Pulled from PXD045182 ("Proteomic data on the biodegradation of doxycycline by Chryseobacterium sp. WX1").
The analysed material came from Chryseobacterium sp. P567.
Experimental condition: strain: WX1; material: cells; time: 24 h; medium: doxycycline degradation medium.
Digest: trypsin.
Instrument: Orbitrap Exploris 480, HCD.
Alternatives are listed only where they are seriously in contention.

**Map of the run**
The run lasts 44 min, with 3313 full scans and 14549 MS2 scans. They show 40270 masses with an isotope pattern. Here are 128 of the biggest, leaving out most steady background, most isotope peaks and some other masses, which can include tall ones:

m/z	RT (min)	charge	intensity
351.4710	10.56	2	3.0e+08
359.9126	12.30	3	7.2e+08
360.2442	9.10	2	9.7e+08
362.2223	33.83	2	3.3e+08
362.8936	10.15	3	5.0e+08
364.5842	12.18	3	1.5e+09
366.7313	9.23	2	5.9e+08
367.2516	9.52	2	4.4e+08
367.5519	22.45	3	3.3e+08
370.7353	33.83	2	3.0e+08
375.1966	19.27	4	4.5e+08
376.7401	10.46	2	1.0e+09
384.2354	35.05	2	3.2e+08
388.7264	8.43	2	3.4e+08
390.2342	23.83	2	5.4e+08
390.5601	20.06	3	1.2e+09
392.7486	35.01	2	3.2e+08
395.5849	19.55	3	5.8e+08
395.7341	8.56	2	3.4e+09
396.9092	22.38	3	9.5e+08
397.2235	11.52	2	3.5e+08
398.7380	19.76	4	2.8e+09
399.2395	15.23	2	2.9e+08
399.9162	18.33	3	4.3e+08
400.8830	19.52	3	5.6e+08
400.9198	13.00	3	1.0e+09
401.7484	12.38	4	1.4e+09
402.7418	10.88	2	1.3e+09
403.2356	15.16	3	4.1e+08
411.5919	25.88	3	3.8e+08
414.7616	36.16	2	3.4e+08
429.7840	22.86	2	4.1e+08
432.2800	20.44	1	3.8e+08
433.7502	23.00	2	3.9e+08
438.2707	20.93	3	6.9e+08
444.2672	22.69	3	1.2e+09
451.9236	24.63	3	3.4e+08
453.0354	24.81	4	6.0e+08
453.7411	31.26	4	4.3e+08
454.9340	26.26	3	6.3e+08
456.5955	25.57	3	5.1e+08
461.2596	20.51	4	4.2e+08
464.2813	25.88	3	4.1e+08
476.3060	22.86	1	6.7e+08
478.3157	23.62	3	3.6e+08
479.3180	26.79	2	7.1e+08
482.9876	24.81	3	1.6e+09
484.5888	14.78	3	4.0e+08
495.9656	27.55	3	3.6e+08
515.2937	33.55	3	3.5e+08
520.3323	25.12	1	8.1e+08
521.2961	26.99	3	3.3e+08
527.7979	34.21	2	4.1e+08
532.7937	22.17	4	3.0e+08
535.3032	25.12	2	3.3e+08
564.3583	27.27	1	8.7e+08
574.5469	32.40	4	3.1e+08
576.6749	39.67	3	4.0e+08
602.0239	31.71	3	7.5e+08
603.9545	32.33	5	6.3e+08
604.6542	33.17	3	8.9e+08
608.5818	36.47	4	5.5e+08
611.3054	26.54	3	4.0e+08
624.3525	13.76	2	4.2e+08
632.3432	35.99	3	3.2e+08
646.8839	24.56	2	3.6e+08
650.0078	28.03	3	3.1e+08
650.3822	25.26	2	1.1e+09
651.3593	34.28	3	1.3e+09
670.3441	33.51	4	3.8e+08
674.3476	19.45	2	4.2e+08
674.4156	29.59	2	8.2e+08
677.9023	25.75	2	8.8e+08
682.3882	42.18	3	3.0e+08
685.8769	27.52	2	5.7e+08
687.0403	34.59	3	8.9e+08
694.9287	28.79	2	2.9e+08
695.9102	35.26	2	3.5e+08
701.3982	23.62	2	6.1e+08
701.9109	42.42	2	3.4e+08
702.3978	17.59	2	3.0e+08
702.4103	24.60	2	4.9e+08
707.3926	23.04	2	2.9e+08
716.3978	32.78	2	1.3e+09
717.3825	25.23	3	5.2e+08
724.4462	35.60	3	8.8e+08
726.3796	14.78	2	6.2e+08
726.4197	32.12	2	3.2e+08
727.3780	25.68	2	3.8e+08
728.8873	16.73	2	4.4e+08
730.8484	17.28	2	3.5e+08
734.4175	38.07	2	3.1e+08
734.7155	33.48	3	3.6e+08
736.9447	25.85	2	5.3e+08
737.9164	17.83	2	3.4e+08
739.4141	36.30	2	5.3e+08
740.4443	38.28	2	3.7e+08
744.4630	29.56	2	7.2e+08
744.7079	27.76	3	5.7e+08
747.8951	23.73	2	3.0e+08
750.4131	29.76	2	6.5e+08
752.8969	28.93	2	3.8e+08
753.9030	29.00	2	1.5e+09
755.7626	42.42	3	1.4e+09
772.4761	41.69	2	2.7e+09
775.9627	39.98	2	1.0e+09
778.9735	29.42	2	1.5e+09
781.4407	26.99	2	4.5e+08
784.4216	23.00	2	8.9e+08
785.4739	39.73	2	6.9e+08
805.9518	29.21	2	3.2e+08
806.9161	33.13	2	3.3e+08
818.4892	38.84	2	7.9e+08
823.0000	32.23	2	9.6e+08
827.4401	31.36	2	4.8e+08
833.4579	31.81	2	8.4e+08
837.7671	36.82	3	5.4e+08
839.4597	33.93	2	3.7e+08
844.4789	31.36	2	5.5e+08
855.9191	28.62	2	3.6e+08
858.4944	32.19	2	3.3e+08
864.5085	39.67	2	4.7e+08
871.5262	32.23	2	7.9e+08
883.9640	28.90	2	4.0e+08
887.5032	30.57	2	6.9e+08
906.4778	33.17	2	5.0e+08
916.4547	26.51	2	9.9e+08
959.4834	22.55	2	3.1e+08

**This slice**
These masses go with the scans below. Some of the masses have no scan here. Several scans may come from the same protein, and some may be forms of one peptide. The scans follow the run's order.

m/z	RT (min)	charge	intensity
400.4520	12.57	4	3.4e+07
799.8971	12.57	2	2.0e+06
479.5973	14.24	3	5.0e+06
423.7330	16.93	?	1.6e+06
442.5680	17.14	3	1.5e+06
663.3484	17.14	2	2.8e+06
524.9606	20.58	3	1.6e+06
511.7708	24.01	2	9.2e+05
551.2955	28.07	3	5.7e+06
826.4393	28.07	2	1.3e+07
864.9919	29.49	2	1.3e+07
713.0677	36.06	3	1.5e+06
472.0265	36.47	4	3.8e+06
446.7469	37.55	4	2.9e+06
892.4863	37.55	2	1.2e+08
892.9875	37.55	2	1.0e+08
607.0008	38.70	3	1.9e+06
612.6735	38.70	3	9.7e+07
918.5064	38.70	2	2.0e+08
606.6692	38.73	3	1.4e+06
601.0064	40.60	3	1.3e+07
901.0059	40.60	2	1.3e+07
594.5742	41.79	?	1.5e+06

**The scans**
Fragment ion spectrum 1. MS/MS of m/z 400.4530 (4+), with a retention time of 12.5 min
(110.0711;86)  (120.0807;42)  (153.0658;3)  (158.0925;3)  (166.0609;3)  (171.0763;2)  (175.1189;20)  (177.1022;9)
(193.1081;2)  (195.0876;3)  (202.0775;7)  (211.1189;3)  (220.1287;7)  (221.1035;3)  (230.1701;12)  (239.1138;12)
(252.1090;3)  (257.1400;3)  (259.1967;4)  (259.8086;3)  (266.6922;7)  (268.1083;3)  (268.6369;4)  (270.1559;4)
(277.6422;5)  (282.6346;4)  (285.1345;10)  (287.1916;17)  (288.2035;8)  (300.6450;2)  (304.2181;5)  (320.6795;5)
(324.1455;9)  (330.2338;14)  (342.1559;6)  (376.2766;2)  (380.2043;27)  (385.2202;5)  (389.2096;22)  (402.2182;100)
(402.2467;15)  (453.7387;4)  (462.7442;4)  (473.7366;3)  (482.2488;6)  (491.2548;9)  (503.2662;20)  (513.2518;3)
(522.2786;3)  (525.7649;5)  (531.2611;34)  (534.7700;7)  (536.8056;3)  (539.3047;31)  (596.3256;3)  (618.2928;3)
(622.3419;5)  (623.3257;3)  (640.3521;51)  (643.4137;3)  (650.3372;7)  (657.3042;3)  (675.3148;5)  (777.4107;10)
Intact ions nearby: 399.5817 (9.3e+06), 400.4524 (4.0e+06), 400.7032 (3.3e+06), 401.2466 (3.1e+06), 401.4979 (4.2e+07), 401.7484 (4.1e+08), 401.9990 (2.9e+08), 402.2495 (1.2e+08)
Peak assignments:
* 175.12 = y1 +R
* 288.20 = y2 +L
* 402.25 = y3 +N
* 539.30 = y4 +H
* 270.16 = y4++
* 640.35 = y5 +T
* 320.68 = y5++
* 777.41 = y6 +H
* 389.21 = y6++
* 259.81 = y6+++
* 462.74 = y7++ +F
* 491.25 = y8++ +G
* 534.77 = y9++ +S
* 287.19 = b1 +(+229.16)-G
* 402.22 = b2 +D
* 531.26 = b3 +E
* 618.29 = b4 +S
* 675.31 = b5 +G
* 158.09 = y1-NH3
* 385.22 = y3-NH3
* 522.28 = y4-NH3
* 622.34 = y5-H2O
* 623.33 = y5-NH3
* 380.20 = y6-H2O++
* 453.74 = y7-H2O++
* 482.25 = y8-H2O++
* 525.76 = y9-H2O++
* 513.25 = b3-H2O
* 657.30 = b5-H2O
* 259.20 = a1
* 503.27 = a3
* 211.12 = int(HT-CO)
* 221.10 = int(HT-H2O)
* 239.11 = int(HT)
* 252.11 = int(HN)
* 257.14 = int(FH-CO)
* 285.13 = int(FH)
* 342.16 = int(GFH)
* 110.07 = H immonium
* 120.08 = F immonium
* 230.17 = cleaved tag
Sequences that fit: {"(+229.16)-GDESGFHTHNLR": 0.99}
From: Cupin domain-containing protein (EU348_16350, A0A411DQM8, Chryseobacterium indologenes)

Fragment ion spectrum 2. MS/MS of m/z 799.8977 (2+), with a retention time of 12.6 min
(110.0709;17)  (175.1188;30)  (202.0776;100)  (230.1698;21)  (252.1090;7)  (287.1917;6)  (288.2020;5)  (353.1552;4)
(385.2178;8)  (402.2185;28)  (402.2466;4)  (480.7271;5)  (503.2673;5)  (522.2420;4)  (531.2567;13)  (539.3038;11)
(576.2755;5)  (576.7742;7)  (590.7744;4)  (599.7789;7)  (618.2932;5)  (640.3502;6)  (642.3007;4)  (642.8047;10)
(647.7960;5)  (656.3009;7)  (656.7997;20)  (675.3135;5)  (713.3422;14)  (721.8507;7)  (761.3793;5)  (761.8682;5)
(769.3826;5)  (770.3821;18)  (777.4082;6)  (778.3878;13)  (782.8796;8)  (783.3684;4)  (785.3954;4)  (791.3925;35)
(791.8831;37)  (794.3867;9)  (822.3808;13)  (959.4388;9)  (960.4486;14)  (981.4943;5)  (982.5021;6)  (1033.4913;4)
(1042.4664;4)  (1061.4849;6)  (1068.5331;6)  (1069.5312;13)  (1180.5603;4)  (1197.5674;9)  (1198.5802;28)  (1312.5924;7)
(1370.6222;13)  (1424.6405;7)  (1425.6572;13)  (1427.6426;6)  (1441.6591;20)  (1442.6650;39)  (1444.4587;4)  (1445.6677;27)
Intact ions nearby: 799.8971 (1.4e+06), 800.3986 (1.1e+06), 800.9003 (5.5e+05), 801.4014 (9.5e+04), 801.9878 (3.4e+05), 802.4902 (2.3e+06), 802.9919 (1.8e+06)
The same neutral mass as scan 1, in a different charge state and at about the same time. The peaks in common include that scan's b4, b5, y1, y2, y3, y4, y5 and y6.
Peak assignments:
* 175.12 = y1 +R
* 288.20 = y2 +L
* 402.25 = y3 +N
* 539.30 = y4 +H
* 640.35 = y5 +T
* 777.41 = y6 +H
* 981.49 = y8 +GF
* 1068.53 = y9 +S
* 1312.59 = y11 +DE
* 656.80 = y11++
* 287.19 = b1 +(+229.16)-G
* 402.22 = b2 +D
* 531.26 = b3 +E
* 618.29 = b4 +S
* 675.31 = b5 +G
* 822.38 = b6 +F
* 959.44 = b7 +H
* 656.30 = b10++ +THN
* 385.22 = y3-NH3
* 1180.56 = y10-NH3
* 590.77 = y10-NH3++
* 1042.47 = b8-H2O
* 503.27 = a3
* 794.39 = a6
* 791.39 = parent-NH3++
* 353.16 = int(THN)
* 110.07 = H immonium
* 230.17 = cleaved tag
* 982.50 = y8 M+1
Sequences that fit: {"(+229.16)-GDESGFHTHNLR": 0.99}
From: Cupin domain-containing protein (EU348_16350, A0A411DQM8, Chryseobacterium indologenes)

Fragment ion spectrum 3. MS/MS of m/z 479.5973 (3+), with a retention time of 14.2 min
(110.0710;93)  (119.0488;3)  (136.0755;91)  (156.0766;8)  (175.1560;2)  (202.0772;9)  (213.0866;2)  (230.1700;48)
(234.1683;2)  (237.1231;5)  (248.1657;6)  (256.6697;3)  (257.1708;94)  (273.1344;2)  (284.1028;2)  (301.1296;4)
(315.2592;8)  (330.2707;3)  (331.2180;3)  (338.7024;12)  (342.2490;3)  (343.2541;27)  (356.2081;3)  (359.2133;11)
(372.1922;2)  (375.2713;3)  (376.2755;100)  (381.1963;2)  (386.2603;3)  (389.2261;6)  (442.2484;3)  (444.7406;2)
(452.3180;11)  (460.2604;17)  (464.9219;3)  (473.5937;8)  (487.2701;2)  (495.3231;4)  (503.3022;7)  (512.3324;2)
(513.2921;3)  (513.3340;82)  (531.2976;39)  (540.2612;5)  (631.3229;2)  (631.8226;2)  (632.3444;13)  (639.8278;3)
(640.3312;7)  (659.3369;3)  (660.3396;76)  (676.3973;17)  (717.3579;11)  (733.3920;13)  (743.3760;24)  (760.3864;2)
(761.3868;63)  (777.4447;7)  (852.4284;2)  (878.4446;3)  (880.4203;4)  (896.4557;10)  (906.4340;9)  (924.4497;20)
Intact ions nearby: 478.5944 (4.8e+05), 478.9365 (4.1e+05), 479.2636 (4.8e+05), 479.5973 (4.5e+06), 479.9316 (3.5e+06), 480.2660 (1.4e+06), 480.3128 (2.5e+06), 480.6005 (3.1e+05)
Peak assignments:
* 376.28 = y1 +K(+229.16)
* 513.33 = y2 +H
* 257.17 = y2++
* 676.40 = y3 +Y
* 338.70 = y3++
* 777.44 = y4 +T
* 389.23 = y4++
* 359.21 = b1 +(+229.16)-E
* 460.26 = b2 +T
* 531.30 = b3 +A
* 660.34 = b4 +E
* 761.39 = b5 +T
* 924.45 = b6 +Y
* 495.32 = y2-H2O
* 444.74 = y5-H2O++
* 442.25 = b2-H2O
* 513.29 = b3-H2O
* 743.38 = b5-H2O
* 906.43 = b6-H2O
* 331.22 = a1
* 503.30 = a3
* 632.34 = a4
* 733.39 = a5
* 896.46 = a6
* 473.59 = parent-H2O+++
* 273.13 = int(YH-CO)
* 301.13 = int(YH)
* 110.07 = H immonium
* 136.08 = Y immonium
* 230.17 = cleaved tag
Sequences that fit: {"(+229.16)-ETAETYHK(+229.16)": 0.99}
From: Glucosamine-6-phosphate deaminase (nagB, A0A411DJ41, Chryseobacterium indologenes)

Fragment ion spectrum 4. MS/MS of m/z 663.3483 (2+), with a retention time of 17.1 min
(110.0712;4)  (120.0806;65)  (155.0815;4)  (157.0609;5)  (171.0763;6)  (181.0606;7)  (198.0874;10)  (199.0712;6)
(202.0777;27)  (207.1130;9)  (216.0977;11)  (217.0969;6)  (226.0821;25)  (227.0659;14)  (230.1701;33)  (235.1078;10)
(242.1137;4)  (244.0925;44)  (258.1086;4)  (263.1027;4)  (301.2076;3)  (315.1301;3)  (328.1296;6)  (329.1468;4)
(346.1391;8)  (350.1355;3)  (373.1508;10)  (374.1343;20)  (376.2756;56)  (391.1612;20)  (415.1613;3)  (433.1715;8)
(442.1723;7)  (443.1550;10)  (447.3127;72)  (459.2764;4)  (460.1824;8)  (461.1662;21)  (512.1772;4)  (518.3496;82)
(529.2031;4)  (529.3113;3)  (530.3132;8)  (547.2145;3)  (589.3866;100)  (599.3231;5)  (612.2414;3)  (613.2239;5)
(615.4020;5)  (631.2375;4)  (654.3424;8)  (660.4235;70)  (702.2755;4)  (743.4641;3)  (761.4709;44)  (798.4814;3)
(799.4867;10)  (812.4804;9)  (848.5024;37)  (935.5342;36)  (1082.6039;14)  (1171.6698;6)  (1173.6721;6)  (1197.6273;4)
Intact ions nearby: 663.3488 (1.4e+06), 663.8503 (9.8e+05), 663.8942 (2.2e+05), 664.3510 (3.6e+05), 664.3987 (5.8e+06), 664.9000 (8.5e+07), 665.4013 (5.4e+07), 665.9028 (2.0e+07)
Peak assignments:
* 376.28 = y1 +K(+229.16)
* 447.31 = y2 +A
* 518.35 = y3 +A
* 589.39 = y4 +A
* 660.42 = y5 +A
* 761.47 = y6 +T
* 848.50 = y7 +S
* 935.53 = y8 +S
* 1082.60 = y9 +F
* 1197.63 = y10 +D
* 599.32 = y10++
* 244.09 = b2 +QD
* 391.16 = b3 +F
* 743.46 = y6-H2O
* 226.08 = b2-H2O
* 227.07 = b2-NH3
* 373.15 = b3-H2O
* 374.13 = b3-NH3
* 460.18 = b4-H2O
* 461.17 = b4-NH3
* 547.21 = b5-H2O
* 216.10 = a2
* 654.34 = parent-H2O++
* 207.11 = int(FS-CO)
* 217.10 = int(FS-H2O)
* 235.11 = int(FS)
* 263.10 = int(DF)
* 350.14 = int(DFS)
* 120.08 = F immonium
* 230.17 = cleaved tag
Sequences that fit: {"QDFSSTAAAAK(+229.16)": 0.99}
From: Bifunctional chorismate mutase/prephenate dehydratase (AOB46_05495, A0A0N0ZWS3, Chryseobacterium indologenes)

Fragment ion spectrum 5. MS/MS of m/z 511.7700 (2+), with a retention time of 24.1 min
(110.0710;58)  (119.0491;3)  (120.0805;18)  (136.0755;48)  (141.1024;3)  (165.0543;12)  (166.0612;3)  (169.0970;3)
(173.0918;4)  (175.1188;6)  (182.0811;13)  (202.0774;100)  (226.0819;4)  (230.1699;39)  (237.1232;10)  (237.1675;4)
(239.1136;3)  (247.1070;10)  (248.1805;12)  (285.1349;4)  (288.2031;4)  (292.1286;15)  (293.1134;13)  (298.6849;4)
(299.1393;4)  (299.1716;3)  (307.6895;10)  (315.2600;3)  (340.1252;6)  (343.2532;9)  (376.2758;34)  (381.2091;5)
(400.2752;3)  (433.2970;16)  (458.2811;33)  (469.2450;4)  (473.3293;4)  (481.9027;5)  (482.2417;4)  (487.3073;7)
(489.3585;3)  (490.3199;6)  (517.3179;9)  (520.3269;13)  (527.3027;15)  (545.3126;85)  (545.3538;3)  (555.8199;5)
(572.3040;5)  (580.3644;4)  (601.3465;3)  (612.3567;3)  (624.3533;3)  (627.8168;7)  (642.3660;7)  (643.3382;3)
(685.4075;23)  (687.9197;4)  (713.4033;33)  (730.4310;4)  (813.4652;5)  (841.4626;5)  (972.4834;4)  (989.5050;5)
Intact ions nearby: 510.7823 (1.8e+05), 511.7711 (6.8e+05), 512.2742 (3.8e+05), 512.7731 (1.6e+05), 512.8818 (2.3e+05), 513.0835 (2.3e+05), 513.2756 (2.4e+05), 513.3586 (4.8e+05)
Peak assignments:
* 182.08 = y1 +Y
* 343.25 = b1 +(+229.16)-I
* 458.28 = b2 +D
* 545.31 = b3 +S
* 642.37 = b4 +P
* 713.40 = b5 +A
* 841.46 = b6 +Q
* 292.13 = y2-H2O
* 293.11 = y2-NH3
* 527.30 = b3-H2O
* 624.35 = b4-H2O
* 315.26 = a1
* 517.32 = a3
* 685.41 = a5
* 813.47 = a6
* 136.08 = Y immonium
* 230.17 = cleaved tag
Sequences that fit: {"(+229.16)-IDSPAQY": 0.99}
From: TonB-dependent receptor plug domain-containing protein (EU348_09900, A0A411DM89, Chryseobacterium indologenes)

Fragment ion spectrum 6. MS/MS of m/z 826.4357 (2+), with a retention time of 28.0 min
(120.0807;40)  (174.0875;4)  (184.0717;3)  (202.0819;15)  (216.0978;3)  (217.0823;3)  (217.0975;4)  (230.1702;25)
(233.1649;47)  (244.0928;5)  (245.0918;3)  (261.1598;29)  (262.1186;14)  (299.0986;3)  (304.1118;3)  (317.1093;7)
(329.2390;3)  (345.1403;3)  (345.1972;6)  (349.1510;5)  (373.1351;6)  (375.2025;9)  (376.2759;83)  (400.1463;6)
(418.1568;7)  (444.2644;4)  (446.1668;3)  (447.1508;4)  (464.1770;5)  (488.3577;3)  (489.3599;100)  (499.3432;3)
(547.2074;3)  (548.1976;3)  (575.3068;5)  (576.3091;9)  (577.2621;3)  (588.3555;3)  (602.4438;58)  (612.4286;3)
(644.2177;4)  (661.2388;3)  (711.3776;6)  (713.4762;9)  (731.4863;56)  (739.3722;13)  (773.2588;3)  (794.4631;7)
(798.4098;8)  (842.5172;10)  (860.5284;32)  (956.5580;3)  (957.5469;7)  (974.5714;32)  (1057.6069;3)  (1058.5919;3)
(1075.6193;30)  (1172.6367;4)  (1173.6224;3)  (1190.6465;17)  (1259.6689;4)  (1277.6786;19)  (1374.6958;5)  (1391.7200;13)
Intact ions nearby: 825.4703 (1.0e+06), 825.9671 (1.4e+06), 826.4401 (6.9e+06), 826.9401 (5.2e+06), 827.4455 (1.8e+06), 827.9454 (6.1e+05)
Peak assignments:
* 376.28 = y1 +K(+229.16)
* 489.36 = y2 +L
* 602.44 = y3 +I
* 731.49 = y4 +E
* 860.53 = y5 +E
* 974.57 = y6 +N
* 1075.62 = y7 +T
* 1190.65 = y8 +D
* 1277.68 = y9 +S
* 1391.72 = y10 +N
* 261.16 = b2 +IF
* 375.20 = b3 +N
* 577.26 = b5 +SD
* 713.48 = y4-H2O
* 842.52 = y5-H2O
* 956.56 = y6-H2O
* 957.55 = y6-NH3
* 1057.61 = y7-H2O
* 1058.59 = y7-NH3
* 1172.64 = y8-H2O
* 1173.62 = y8-NH3
* 1259.67 = y9-H2O
* 1374.70 = y10-NH3
* 233.16 = a2
* 174.09 = int(NS-CO)
* 184.07 = int(NS-H2O)
* 202.08 = int(NS)
* 216.10 = int(TN)
* 217.08 = int(DT)
* 244.09 = int(NE)
* 262.12 = int(FN)
* 299.10 = int(NSD-H2O)
* 304.11 = int(SDT)
* 317.11 = int(NSD)
* 345.14 = int(TNE)
* 349.15 = int(FNS)
* 373.14 = int(NEE)
* 418.16 = int(NSDT)
* 464.18 = int(FNSD)
* 120.08 = F immonium
* 230.17 = cleaved tag
Sequences that fit: {"IFNSDTNEEILK(+229.16)": 0.90}
From: TerD family protein (EU348_14690, A0A411DPR9, Chryseobacterium indologenes)

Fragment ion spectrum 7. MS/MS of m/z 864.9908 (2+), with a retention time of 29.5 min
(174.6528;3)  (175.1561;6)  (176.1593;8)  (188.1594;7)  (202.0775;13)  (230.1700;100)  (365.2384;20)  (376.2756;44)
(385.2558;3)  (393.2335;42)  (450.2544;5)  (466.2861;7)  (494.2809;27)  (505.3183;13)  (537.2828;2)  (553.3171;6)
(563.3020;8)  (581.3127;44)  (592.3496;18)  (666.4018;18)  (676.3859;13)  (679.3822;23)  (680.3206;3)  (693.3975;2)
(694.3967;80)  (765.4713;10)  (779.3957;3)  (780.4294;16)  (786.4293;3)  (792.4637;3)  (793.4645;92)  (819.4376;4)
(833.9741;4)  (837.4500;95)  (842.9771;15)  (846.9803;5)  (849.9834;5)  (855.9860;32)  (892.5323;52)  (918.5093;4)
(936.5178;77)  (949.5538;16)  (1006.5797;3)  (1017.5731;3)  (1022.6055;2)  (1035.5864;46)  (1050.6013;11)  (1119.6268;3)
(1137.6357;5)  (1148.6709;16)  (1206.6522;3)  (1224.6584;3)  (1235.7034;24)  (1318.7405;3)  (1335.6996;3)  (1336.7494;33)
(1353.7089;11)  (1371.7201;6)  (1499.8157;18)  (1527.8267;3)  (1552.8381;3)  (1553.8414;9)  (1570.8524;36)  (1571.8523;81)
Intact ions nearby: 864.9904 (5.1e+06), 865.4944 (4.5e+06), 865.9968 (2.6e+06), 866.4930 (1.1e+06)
Peak assignments:
* 376.28 = y1 +K(+229.16)
* 505.32 = y2 +E
* 592.35 = y3 +S
* 679.38 = y4 +S
* 780.43 = y5 +T
* 837.45 = y6 +G
* 936.52 = y7 +V
* 1035.59 = y8 +V
* 1148.67 = y9 +L
* 1235.70 = y10 +S
* 1336.75 = y11 +T
* 393.23 = b1 +(+229.16)-Y
* 494.28 = b2 +T
* 581.31 = b3 +S
* 694.40 = b4 +L
* 793.46 = b5 +V
* 892.53 = b6 +V
* 949.55 = b7 +G
* 1050.60 = b8 +T
* 1137.64 = b9 +S
* 1224.66 = b10 +S
* 1353.71 = b11 +E
* 819.44 = y6-H2O
* 918.51 = y7-H2O
* 1017.57 = y8-H2O
* 1318.74 = y11-H2O
* 563.30 = b3-H2O
* 676.39 = b4-H2O
* 1119.63 = b9-H2O
* 1206.65 = b10-H2O
* 1335.70 = b11-H2O
* 365.24 = a1
* 466.29 = a2
* 553.32 = a3
* 666.40 = a4
* 765.47 = a5
* 1022.61 = a8
* 855.99 = parent-H2O++
* 230.17 = cleaved tag
Sequences that fit: {"(+229.16)-YTSLVVGTSSEK(+229.16)": 0.99}
From: DUF1634 domain-containing protein (EU348_03670, A0A411DIX1, Chryseobacterium indologenes)

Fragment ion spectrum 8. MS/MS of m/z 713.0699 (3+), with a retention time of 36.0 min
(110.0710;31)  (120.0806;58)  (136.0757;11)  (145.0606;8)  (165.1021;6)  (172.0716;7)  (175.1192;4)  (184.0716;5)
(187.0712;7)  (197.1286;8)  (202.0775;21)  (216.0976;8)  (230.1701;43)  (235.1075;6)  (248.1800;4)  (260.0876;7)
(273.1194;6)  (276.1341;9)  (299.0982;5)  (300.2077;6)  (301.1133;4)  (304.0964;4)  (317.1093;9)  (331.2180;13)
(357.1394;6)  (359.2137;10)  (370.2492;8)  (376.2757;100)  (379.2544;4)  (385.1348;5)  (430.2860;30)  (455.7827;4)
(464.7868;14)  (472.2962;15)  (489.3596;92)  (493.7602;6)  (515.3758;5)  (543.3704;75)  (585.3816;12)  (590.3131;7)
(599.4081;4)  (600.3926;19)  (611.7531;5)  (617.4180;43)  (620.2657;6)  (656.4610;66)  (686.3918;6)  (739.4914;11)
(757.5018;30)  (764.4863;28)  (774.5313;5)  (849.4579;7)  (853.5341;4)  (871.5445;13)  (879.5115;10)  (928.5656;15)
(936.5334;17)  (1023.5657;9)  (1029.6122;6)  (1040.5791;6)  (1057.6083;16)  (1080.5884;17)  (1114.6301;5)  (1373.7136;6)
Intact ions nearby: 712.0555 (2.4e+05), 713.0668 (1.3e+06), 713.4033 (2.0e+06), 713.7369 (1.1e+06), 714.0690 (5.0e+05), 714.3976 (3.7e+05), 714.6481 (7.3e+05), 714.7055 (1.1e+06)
Peak assignments:
* 376.28 = y1 +K(+229.16)
* 489.36 = y2 +L
* 617.42 = y3 +Q
* 764.49 = y4 +F
* 879.51 = y5 +D
* 936.53 = y6 +G
* 1023.57 = y7 +S
* 1080.59 = y8 +G
* 331.22 = b1 +(+229.16)-T
* 430.29 = b2 +V
* 543.37 = b3 +L
* 757.50 = b5 +LT
* 871.54 = b6 +N
* 928.57 = b7 +G
* 1057.61 = b8 +E
* 1114.63 = b9 +G
* 1373.71 = b12 +SGD
* 599.41 = y3-H2O
* 600.39 = y3-NH3
* 739.49 = b5-H2O
* 853.53 = b6-H2O
* 1040.58 = b8-NH3
* 515.38 = a3
* 1029.61 = a8
* 145.06 = int(GS)
* 172.07 = int(NG)
* 187.07 = int(GE)
* 216.10 = int(TN)
* 260.09 = int(SGD)
* 273.12 = int(TNG)
* 276.13 = int(FQ)
* 301.11 = int(NGE)
* 317.11 = int(GSGD)
* 120.08 = F immonium
* 230.17 = cleaved tag
Sequences that fit: {"(+229.16)-TVLLTNGEGSGDFQLK(+229.16)": 0.99}
From: TonB-dependent receptor plug domain-containing protein (EU348_09900, A0A411DM89, Chryseobacterium indologenes)

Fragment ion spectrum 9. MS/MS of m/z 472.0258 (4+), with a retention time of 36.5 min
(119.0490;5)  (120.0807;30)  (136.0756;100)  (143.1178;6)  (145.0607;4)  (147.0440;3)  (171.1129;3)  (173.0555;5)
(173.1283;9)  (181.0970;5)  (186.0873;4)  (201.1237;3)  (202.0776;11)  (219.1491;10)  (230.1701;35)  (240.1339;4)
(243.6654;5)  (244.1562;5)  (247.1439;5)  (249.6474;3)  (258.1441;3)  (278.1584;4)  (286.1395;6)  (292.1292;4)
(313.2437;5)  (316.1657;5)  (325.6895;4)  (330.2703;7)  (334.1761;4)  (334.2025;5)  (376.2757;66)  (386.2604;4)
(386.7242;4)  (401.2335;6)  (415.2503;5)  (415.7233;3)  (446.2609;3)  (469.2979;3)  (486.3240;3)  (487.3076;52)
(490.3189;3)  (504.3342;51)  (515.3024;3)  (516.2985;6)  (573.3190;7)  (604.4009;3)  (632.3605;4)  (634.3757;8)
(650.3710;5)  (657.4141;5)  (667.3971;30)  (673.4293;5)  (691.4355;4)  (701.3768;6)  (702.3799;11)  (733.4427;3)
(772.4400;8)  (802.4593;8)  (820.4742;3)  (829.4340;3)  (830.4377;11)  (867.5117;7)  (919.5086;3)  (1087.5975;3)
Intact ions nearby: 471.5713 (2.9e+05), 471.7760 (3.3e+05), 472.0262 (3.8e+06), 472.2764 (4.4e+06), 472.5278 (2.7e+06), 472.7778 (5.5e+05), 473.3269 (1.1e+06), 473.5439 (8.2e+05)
Peak assignments:
* 376.28 = y1 +K(+229.16)
* 504.33 = y2 +Q
* 667.40 = y3 +Y
* 334.20 = y3++
* 867.51 = y5 +SI
* 173.06 = b2 +DG
* 286.14 = b3 +L
* 772.44 = b5 +EK(+229.16)
* 386.72 = b5++
* 919.51 = b6 +F
* 486.32 = y2-H2O
* 487.31 = y2-NH3
* 244.16 = y2-NH3++
* 650.37 = y3-NH3
* 325.69 = y3-NH3++
* 1087.60 = b8-H2O
* 145.06 = a2
* 258.14 = a3
* 143.12 = int(GL-CO)
* 171.11 = int(GL)
* 173.13 = int(SI-CO)
* 201.12 = int(SI)
* 219.15 = int(FV-CO)
* 247.14 = int(FV)
* 292.13 = int(YQ)
* 316.17 = int(FVS-H2O)
* 334.18 = int(FVS)
* 604.40 = int(K(+229.16)FV)
* 634.38 = int(EK(+229.16)F)
* 657.41 = int(GLEK(+229.16))
* 691.44 = int(K(+229.16)FVS)
* 733.44 = int(EK(+229.16)FV)
* 120.08 = F immonium
* 136.08 = Y immonium
* 230.17 = cleaved tag
Sequences that fit: {"DGLEK(+229.16)FVSIYQK(+229.16)": 0.99}
From: TerD family protein (EU348_14690, A0A411DPR9, Chryseobacterium indologenes)

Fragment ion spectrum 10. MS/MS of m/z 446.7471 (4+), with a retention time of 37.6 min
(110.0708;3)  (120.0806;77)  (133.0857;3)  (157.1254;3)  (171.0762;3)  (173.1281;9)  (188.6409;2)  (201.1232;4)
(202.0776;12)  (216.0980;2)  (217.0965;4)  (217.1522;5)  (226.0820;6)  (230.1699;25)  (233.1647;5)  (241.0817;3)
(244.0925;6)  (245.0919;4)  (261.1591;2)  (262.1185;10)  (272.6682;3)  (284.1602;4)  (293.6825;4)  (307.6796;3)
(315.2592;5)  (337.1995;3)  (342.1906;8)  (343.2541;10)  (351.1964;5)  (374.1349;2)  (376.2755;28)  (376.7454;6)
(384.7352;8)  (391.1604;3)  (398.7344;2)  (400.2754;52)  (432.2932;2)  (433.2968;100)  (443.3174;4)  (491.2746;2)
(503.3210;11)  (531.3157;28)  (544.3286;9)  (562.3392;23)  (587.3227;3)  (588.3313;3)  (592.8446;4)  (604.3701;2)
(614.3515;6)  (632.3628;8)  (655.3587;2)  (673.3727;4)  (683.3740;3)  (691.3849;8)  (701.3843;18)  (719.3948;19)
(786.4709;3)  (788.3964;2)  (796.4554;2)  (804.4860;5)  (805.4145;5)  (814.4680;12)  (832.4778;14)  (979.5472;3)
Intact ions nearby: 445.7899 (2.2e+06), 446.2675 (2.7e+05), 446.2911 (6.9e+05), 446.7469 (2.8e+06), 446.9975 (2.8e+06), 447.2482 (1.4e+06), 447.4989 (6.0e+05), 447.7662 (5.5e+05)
Peak assignments:
* 376.28 = y1 +K(+229.16)
* 188.64 = y1++
* 433.30 = y2 +G
* 217.15 = y2++
* 562.34 = y3 +E
* 691.38 = y4 +E
* 343.25 = b1 +(+229.16)-I
* 400.28 = b2 +G
* 531.32 = b3 +M
* 632.36 = b4 +T
* 719.39 = b5 +S
* 832.48 = b6 +L
* 979.55 = b7 +F
* 544.33 = y3-H2O
* 272.67 = y3-H2O++
* 673.37 = y4-H2O
* 788.40 = y5-NH3
* 614.35 = b4-H2O
* 701.38 = b5-H2O
* 814.47 = b6-H2O
* 315.26 = a1
* 503.32 = a3
* 604.37 = a4
* 804.49 = a6
* 173.13 = int(SL-CO)
* 201.12 = int(SL)
* 216.10 = int(NE-CO)
* 226.08 = int(NE-H2O)
* 233.16 = int(LF-CO)
* 244.09 = int(NE)
* 261.16 = int(LF)
* 262.12 = int(FN)
* 391.16 = int(FNE)
* 120.08 = F immonium
* 230.17 = cleaved tag
Sequences that fit: {"(+229.16)-IGMTSLFNEEGK(+229.16)": 0.99}
From: Large ribosomal subunit protein uL3 (rplC, A0A411DNP4, Chryseobacterium indologenes)

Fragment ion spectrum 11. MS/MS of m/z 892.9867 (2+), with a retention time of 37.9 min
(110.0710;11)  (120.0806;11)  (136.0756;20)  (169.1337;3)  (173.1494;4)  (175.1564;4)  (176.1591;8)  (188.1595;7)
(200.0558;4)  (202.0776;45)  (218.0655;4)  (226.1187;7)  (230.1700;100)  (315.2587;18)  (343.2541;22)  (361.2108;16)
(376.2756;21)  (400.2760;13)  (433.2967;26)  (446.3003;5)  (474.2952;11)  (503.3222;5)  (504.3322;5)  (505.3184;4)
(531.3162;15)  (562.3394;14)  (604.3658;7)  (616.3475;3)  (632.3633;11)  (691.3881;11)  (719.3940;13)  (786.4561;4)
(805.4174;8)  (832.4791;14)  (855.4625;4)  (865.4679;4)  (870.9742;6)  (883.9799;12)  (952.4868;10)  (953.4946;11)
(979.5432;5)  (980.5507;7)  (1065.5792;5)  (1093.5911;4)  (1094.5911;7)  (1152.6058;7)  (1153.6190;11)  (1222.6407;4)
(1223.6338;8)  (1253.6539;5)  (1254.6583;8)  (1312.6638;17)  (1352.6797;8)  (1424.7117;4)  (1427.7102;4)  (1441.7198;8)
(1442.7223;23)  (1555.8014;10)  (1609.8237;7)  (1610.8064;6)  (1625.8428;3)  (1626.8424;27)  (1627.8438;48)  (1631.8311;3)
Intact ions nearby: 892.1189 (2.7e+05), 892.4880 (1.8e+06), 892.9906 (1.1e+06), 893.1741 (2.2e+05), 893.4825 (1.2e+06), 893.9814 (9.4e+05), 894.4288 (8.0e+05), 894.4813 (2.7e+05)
Peak assignments:
* 376.28 = y1 +K(+229.16)
* 433.30 = y2 +G
* 562.34 = y3 +E
* 691.39 = y4 +E
* 805.42 = y5 +N
* 952.49 = y6 +F
* 1065.58 = y7 +L
* 1152.61 = y8 +S
* 1253.65 = y9 +T
* 1441.72 = y11 +GM
* 343.25 = b1 +(+229.16)-I
* 400.28 = b2 +G
* 531.32 = b3 +M
* 632.36 = b4 +T
* 719.39 = b5 +S
* 832.48 = b6 +L
* 979.54 = b7 +F
* 1093.59 = b8 +N
* 1222.64 = b9 +E
* 315.26 = a1
* 503.32 = a3
* 604.37 = a4
* 883.98 = parent-NH3++
* 120.08 = F immonium
* 230.17 = cleaved tag
* 953.49 = y6 M+1
* 980.55 = b7 M+1
* 1094.59 = b8 M+1
* 1153.62 = y8 M+1
* 1223.63 = b9 M+1
* 1254.66 = y9 M+1
* 1442.72 = y11 M+1
Sequences that fit: {"(+229.16)-IGMTSLFNEEGK(+229.16) via the M+1 peak": 0.99}
From: Large ribosomal subunit protein uL3 (rplC, A0A411DNP4, Chryseobacterium indologenes)

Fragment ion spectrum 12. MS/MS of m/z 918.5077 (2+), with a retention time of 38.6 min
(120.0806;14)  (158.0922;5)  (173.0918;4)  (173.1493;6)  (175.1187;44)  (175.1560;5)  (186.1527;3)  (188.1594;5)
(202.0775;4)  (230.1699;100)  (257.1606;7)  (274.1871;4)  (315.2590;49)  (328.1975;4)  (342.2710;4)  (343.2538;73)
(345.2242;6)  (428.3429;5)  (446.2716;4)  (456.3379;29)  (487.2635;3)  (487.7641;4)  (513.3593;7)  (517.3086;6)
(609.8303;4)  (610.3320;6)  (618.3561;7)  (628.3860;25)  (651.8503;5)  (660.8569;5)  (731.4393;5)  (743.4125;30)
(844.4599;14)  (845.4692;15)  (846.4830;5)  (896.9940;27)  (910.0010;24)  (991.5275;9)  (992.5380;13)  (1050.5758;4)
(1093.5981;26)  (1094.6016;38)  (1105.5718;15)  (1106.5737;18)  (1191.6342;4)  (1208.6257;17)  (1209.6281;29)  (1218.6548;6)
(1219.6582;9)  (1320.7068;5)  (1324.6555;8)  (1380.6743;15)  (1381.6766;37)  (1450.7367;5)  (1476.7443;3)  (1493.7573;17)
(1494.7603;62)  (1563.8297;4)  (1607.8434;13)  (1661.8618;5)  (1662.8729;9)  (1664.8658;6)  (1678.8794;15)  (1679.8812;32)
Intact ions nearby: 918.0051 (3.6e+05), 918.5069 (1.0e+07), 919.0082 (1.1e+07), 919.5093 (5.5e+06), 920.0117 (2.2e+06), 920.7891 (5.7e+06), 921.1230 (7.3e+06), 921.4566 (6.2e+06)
Peak assignments:
* 175.12 = y1 +R
* 274.19 = y2 +V
* 345.22 = y3 +A
* 446.27 = y4 +T
* 517.31 = y5 +A
* 618.36 = y6 +T
* 731.44 = y7 +L
* 1093.60 = y10 +TFN
* 1208.63 = y11 +D
* 1380.67 = y13 +GD
* 1493.76 = y14 +L
* 343.25 = b1 +(+229.16)-I
* 456.34 = b2 +L
* 513.36 = b3 +G
* 628.39 = b4 +D
* 743.41 = b5 +D
* 844.46 = b6 +T
* 991.53 = b7 +F
* 1105.57 = b8 +N
* 1218.65 = b9 +L
* 158.09 = y1-NH3
* 257.16 = y2-NH3
* 328.20 = y3-NH3
* 1476.74 = y14-NH3
* 315.26 = a1
* 428.34 = a2
* 910.00 = parent-NH3++
* 173.09 = int(TA)
* 120.08 = F immonium
* 230.17 = cleaved tag
* 845.47 = b6 M+1
* 1106.57 = b8 M+1
Sequences that fit: {"(+229.16)-ILGDDTFNLTATAVR": 0.99}
From: Aspartate-semialdehyde dehydrogenase (asd, A0AAD0YXN7, Chryseobacterium indologenes)

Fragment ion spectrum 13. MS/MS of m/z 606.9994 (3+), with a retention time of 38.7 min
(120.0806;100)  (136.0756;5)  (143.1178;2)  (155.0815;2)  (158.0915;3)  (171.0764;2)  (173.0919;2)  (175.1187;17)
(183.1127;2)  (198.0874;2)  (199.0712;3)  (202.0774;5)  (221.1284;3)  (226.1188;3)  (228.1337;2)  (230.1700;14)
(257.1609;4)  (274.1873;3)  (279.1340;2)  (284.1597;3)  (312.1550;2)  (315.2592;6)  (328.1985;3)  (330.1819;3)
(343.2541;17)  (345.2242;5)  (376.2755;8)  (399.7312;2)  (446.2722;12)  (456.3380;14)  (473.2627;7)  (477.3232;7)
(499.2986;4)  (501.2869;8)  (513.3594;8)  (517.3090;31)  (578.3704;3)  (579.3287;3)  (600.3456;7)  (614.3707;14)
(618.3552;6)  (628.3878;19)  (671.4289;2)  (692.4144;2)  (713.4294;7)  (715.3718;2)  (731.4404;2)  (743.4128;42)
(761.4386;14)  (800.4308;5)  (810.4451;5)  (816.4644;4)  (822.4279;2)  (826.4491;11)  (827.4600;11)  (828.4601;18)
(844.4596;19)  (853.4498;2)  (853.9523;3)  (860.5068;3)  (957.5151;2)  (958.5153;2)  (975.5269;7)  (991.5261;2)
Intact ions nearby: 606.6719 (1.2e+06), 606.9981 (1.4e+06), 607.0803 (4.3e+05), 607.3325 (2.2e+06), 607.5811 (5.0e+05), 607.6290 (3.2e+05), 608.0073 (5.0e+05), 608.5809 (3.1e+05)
Compared with scan 12, the neutral mass is about 17.02 Da lighter. The peaks in common include that scan's b7, y1, y2, y3, y4, y5, y6 and y7.
Peak assignments:
* 175.12 = y1 +R
* 274.19 = y2 +V
* 345.22 = y3 +A
* 446.27 = y4 +T
* 517.31 = y5 +A
* 618.36 = y6 +T
* 731.44 = y7 +L
* 828.46 = y8 +N(-17.03)
* 975.53 = y9 +F
* 343.25 = b1 +(+229.16)-I
* 456.34 = b2 +L
* 513.36 = b3 +G
* 628.39 = b4 +D
* 743.41 = b5 +D
* 844.46 = b6 +T
* 991.53 = b7 +F
* 158.09 = y1-NH3
* 257.16 = y2-NH3
* 328.20 = y3-NH3
* 499.30 = y5-H2O
* 600.35 = y6-H2O
* 713.43 = y7-H2O
* 810.45 = y8-H2O
* 957.52 = y9-H2O
* 826.45 = b6-H2O
* 315.26 = a1
* 816.46 = a6
* 155.08 = int(TA-H2O)
* 173.09 = int(TA)
* 312.16 = int(N(-17.03)LT)
* 120.08 = F immonium
* 230.17 = cleaved tag
* 827.46 = b6-H2O M+1
* 958.52 = y9-H2O M+1
Sequences that fit: {"(+229.16)-ILGDDTFN(-17.03)LTATAVR": 0.90}
From: Aspartate-semialdehyde dehydrogenase (asd, A0AAD0YXN7, Chryseobacterium indologenes)

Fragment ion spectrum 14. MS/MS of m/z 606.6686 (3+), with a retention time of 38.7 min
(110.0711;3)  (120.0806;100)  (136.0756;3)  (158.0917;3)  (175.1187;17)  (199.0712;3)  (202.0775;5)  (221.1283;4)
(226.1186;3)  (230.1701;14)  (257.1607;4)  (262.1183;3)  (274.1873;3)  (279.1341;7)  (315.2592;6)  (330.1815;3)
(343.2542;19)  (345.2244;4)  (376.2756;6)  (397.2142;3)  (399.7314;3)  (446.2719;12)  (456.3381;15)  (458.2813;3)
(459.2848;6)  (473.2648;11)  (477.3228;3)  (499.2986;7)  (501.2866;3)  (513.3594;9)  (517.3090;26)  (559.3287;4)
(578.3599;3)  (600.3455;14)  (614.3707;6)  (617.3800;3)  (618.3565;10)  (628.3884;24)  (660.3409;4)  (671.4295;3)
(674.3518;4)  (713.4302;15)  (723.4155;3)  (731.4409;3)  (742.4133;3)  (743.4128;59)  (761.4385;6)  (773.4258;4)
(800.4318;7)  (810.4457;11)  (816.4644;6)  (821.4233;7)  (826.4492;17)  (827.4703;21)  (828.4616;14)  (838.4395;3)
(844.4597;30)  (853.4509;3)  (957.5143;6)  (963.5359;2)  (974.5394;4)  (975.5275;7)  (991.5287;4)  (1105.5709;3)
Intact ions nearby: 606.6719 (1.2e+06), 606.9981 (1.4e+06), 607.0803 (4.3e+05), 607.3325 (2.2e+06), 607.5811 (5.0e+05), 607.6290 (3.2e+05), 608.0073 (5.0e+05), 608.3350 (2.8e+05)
Against scan 12, this peptide measures about 18.02 Da lighter. Recurring here: scan 12's b6, b7, b8, y1, y2, y3, y4 and y5. Moved by the same mass: scan 12's y6 to 600.35, y7 to 713.43.
Peak assignments:
* 175.12 = y1 +R
* 274.19 = y2 +V
* 345.22 = y3 +A
* 446.27 = y4 +T
* 517.31 = y5 +A
* 600.35 = y6 +T(-18.01)
* 713.43 = y7 +L
* 827.47 = y8 +N
* 974.54 = y9 +F
* 343.25 = b1 +(+229.16)-I
* 456.34 = b2 +L
* 513.36 = b3 +G
* 628.39 = b4 +D
* 743.41 = b5 +D
* 844.46 = b6 +T
* 991.53 = b7 +F
* 1105.57 = b8 +N
* 158.09 = y1-NH3
* 257.16 = y2-NH3
* 499.30 = y5-H2O
* 810.45 = y8-NH3
* 957.51 = y9-NH3
* 826.45 = b6-H2O
* 315.26 = a1
* 816.46 = a6
* 963.54 = a7
* 262.12 = int(FN)
* 120.08 = F immonium
* 230.17 = cleaved tag
Sequences that fit: {"(+229.16)-ILGDDTFNLT(-18.01)ATAVR": 0.85, "something unlisted": 0.15}
From: Aspartate-semialdehyde dehydrogenase (asd, A0AAD0YXN7, Chryseobacterium indologenes)

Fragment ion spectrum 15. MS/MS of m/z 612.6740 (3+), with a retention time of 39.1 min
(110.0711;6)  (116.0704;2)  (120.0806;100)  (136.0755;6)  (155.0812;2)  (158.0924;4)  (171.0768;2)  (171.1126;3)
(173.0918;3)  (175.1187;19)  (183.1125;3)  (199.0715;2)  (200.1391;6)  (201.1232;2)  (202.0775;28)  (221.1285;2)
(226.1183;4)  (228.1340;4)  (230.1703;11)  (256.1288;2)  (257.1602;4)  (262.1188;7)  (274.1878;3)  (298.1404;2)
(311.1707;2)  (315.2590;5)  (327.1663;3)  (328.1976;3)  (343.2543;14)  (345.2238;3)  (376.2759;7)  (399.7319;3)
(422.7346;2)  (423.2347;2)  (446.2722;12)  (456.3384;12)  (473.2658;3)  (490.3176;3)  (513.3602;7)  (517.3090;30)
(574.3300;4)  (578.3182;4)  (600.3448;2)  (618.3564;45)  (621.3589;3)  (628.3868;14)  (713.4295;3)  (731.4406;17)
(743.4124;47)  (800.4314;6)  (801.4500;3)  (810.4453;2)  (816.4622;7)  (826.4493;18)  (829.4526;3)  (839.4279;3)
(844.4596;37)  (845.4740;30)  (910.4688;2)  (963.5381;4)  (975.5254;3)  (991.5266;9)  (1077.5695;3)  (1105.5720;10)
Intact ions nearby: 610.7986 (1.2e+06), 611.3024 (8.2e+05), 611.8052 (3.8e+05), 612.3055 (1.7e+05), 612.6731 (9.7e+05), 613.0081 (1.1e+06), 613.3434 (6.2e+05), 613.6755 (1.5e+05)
The same neutral mass as scan 12, at another charge. The peaks in common include scan 12's b8, y1, y2, y3, y4, y5, y6 and y7.
Peak assignments:
* 175.12 = y1 +R
* 274.19 = y2 +V
* 345.22 = y3 +A
* 446.27 = y4 +T
* 517.31 = y5 +A
* 618.36 = y6 +T
* 731.44 = y7 +L
* 343.25 = b1 +(+229.16)-I
* 456.34 = b2 +L
* 513.36 = b3 +G
* 628.39 = b4 +D
* 743.41 = b5 +D
* 844.46 = b6 +T
* 991.53 = b7 +F
* 1105.57 = b8 +N
* 158.09 = y1-NH3
* 257.16 = y2-NH3
* 328.20 = y3-NH3
* 600.34 = y6-H2O
* 713.43 = y7-H2O
* 975.53 = y9-NH3
* 826.45 = b6-H2O
* 315.26 = a1
* 816.46 = a6
* 963.54 = a7
* 155.08 = int(TA-H2O)
* 171.11 = int(LG)
* 173.09 = int(TA)
* 200.14 = int(NL-CO)
* 228.13 = int(NL)
* 262.12 = int(FN)
* 120.08 = F immonium
* 230.17 = cleaved tag
Sequences that fit: {"(+229.16)-ILGDDTFNLTATAVR": 0.99}
From: Aspartate-semialdehyde dehydrogenase (asd, A0AAD0YXN7, Chryseobacterium indologenes)

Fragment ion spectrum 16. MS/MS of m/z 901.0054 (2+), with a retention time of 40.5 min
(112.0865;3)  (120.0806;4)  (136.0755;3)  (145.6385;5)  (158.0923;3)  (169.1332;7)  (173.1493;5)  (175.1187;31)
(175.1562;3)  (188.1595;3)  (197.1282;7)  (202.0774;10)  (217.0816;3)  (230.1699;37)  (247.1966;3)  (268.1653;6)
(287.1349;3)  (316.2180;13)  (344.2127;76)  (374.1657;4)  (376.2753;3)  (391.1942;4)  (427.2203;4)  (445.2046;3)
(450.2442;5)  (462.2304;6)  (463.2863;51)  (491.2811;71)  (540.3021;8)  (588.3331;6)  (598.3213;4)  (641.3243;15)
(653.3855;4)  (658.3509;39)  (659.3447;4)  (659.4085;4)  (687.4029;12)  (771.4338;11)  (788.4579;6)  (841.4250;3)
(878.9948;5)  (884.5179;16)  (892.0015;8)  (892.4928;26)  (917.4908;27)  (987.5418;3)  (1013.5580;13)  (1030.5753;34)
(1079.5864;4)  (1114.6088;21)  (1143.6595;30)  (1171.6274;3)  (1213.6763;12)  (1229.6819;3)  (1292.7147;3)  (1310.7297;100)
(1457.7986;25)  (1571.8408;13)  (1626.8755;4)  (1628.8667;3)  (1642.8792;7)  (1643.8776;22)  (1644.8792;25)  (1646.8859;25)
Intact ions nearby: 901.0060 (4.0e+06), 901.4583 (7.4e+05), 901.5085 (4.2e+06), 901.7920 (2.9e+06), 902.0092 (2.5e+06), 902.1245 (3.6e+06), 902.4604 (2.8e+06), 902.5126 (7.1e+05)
Peak assignments:
* 175.12 = y1 +R
* 391.19 = y3 +SE
* 462.23 = y4 +A
* 658.35 = y6 +PV
* 771.43 = y7 +I
* 884.52 = y8 +L
* 1013.56 = y9 +E
* 1114.61 = y10 +T
* 1213.68 = y11 +V
* 1310.73 = y12 +P
* 1457.80 = y13 +F
* 344.21 = b1 +(+229.16)-N
* 491.28 = b2 +F
* 588.33 = b3 +P
* 687.40 = b4 +V
* 917.49 = b6 +TE
* 1030.58 = b7 +L
* 1143.66 = b8 +I
* 158.09 = y1-NH3
* 287.13 = y2-NH3
* 374.17 = y3-NH3
* 445.20 = y4-NH3
* 641.32 = y6-NH3
* 1292.71 = y12-H2O
* 316.22 = a1
* 463.29 = a2
* 659.41 = a4
* 892.00 = parent-H2O++
* 892.49 = parent-NH3++
* 169.13 = int(PV-CO)
* 197.13 = int(PV)
* 217.08 = int(SE)
* 268.17 = int(PVA)
* 427.22 = int(PVTE)
* 540.30 = int(PVTEL)
* 653.39 = int(PVTELI)
* 112.09 = R-NH3 immonium
* 120.08 = F immonium
* 230.17 = cleaved tag
Sequences that fit: {"(+229.16)-NFPVTELIPVASER": 0.99}
From: Aspartate-semialdehyde dehydrogenase (asd, A0AAD0YXN7, Chryseobacterium indologenes)

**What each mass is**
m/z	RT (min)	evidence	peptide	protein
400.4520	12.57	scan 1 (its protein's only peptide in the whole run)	(+229.16)-GDESGFHTHNLR	Cupin domain-containing protein (A0A411DQM8) (rests on one peptide)
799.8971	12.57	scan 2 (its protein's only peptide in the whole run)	(+229.16)-GDESGFHTHNLR	Cupin domain-containing protein (A0A411DQM8) (rests on one peptide)
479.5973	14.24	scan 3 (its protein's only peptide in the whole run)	(+229.16)-ETAETYHK(+229.16)	nagB (rests on one peptide)
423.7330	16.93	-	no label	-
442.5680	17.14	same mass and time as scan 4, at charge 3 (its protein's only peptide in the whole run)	QDFSSTAAAAK(+229.16)	Bifunctional chorismate mutase/prephenate dehydratase (A0A0N0ZWS3) (rests on one peptide)
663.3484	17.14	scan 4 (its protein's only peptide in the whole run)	QDFSSTAAAAK(+229.16)	Bifunctional chorismate mutase/prephenate dehydratase (A0A0N0ZWS3) (rests on one peptide)
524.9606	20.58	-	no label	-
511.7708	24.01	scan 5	(+229.16)-IDSPAQY	TonB-dependent receptor plug domain-containing protein (A0A411DM89)
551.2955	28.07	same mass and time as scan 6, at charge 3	IFNSDTNEEILK(+229.16)	TerD family protein (A0A411DPR9)
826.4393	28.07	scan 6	IFNSDTNEEILK(+229.16)	TerD family protein (A0A411DPR9)
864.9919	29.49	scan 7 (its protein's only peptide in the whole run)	(+229.16)-YTSLVVGTSSEK(+229.16)	DUF1634 domain-containing protein (A0A411DIX1) (rests on one peptide)
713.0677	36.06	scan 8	(+229.16)-TVLLTNGEGSGDFQLK(+229.16)	TonB-dependent receptor plug domain-containing protein (A0A411DM89)
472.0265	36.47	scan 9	DGLEK(+229.16)FVSIYQK(+229.16)	TerD family protein (A0A411DPR9)
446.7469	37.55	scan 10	(+229.16)-IGMTSLFNEEGK(+229.16)	rplC
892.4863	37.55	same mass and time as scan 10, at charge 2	(+229.16)-IGMTSLFNEEGK(+229.16)	rplC
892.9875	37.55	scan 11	(+229.16)-IGMTSLFNEEGK(+229.16) via the M+1 peak	rplC
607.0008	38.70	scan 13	(+229.16)-ILGDDTFN(-17.03)LTATAVR	asd
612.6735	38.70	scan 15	(+229.16)-ILGDDTFNLTATAVR	asd
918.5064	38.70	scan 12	(+229.16)-ILGDDTFNLTATAVR	asd
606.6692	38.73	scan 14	(+229.16)-ILGDDTFNLT(-18.01)ATAVR	asd
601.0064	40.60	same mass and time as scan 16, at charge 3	(+229.16)-NFPVTELIPVASER	asd
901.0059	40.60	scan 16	(+229.16)-NFPVTELIPVASER	asd
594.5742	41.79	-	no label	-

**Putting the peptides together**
- Scans 5 and 8: 2 peptides of TonB-dependent receptor plug domain-containing protein (EU348_09900, A0A411DM89, Chryseobacterium indologenes). These scans cover residues 88-103 and 401-407 of its 798 residues.
- Scans 6 and 9: 2 peptides of TerD family protein (EU348_14690, A0A411DPR9, Chryseobacterium indologenes). These scans cover residues 127-138 and 174-185 of its 185 residues.
- Scans 12, 13, 14, 15 and 16: 2 peptides of Aspartate-semialdehyde dehydrogenase (asd, A0AAD0YXN7, Chryseobacterium indologenes). These scans cover residues 24-37 and 214-228 of its 330 residues.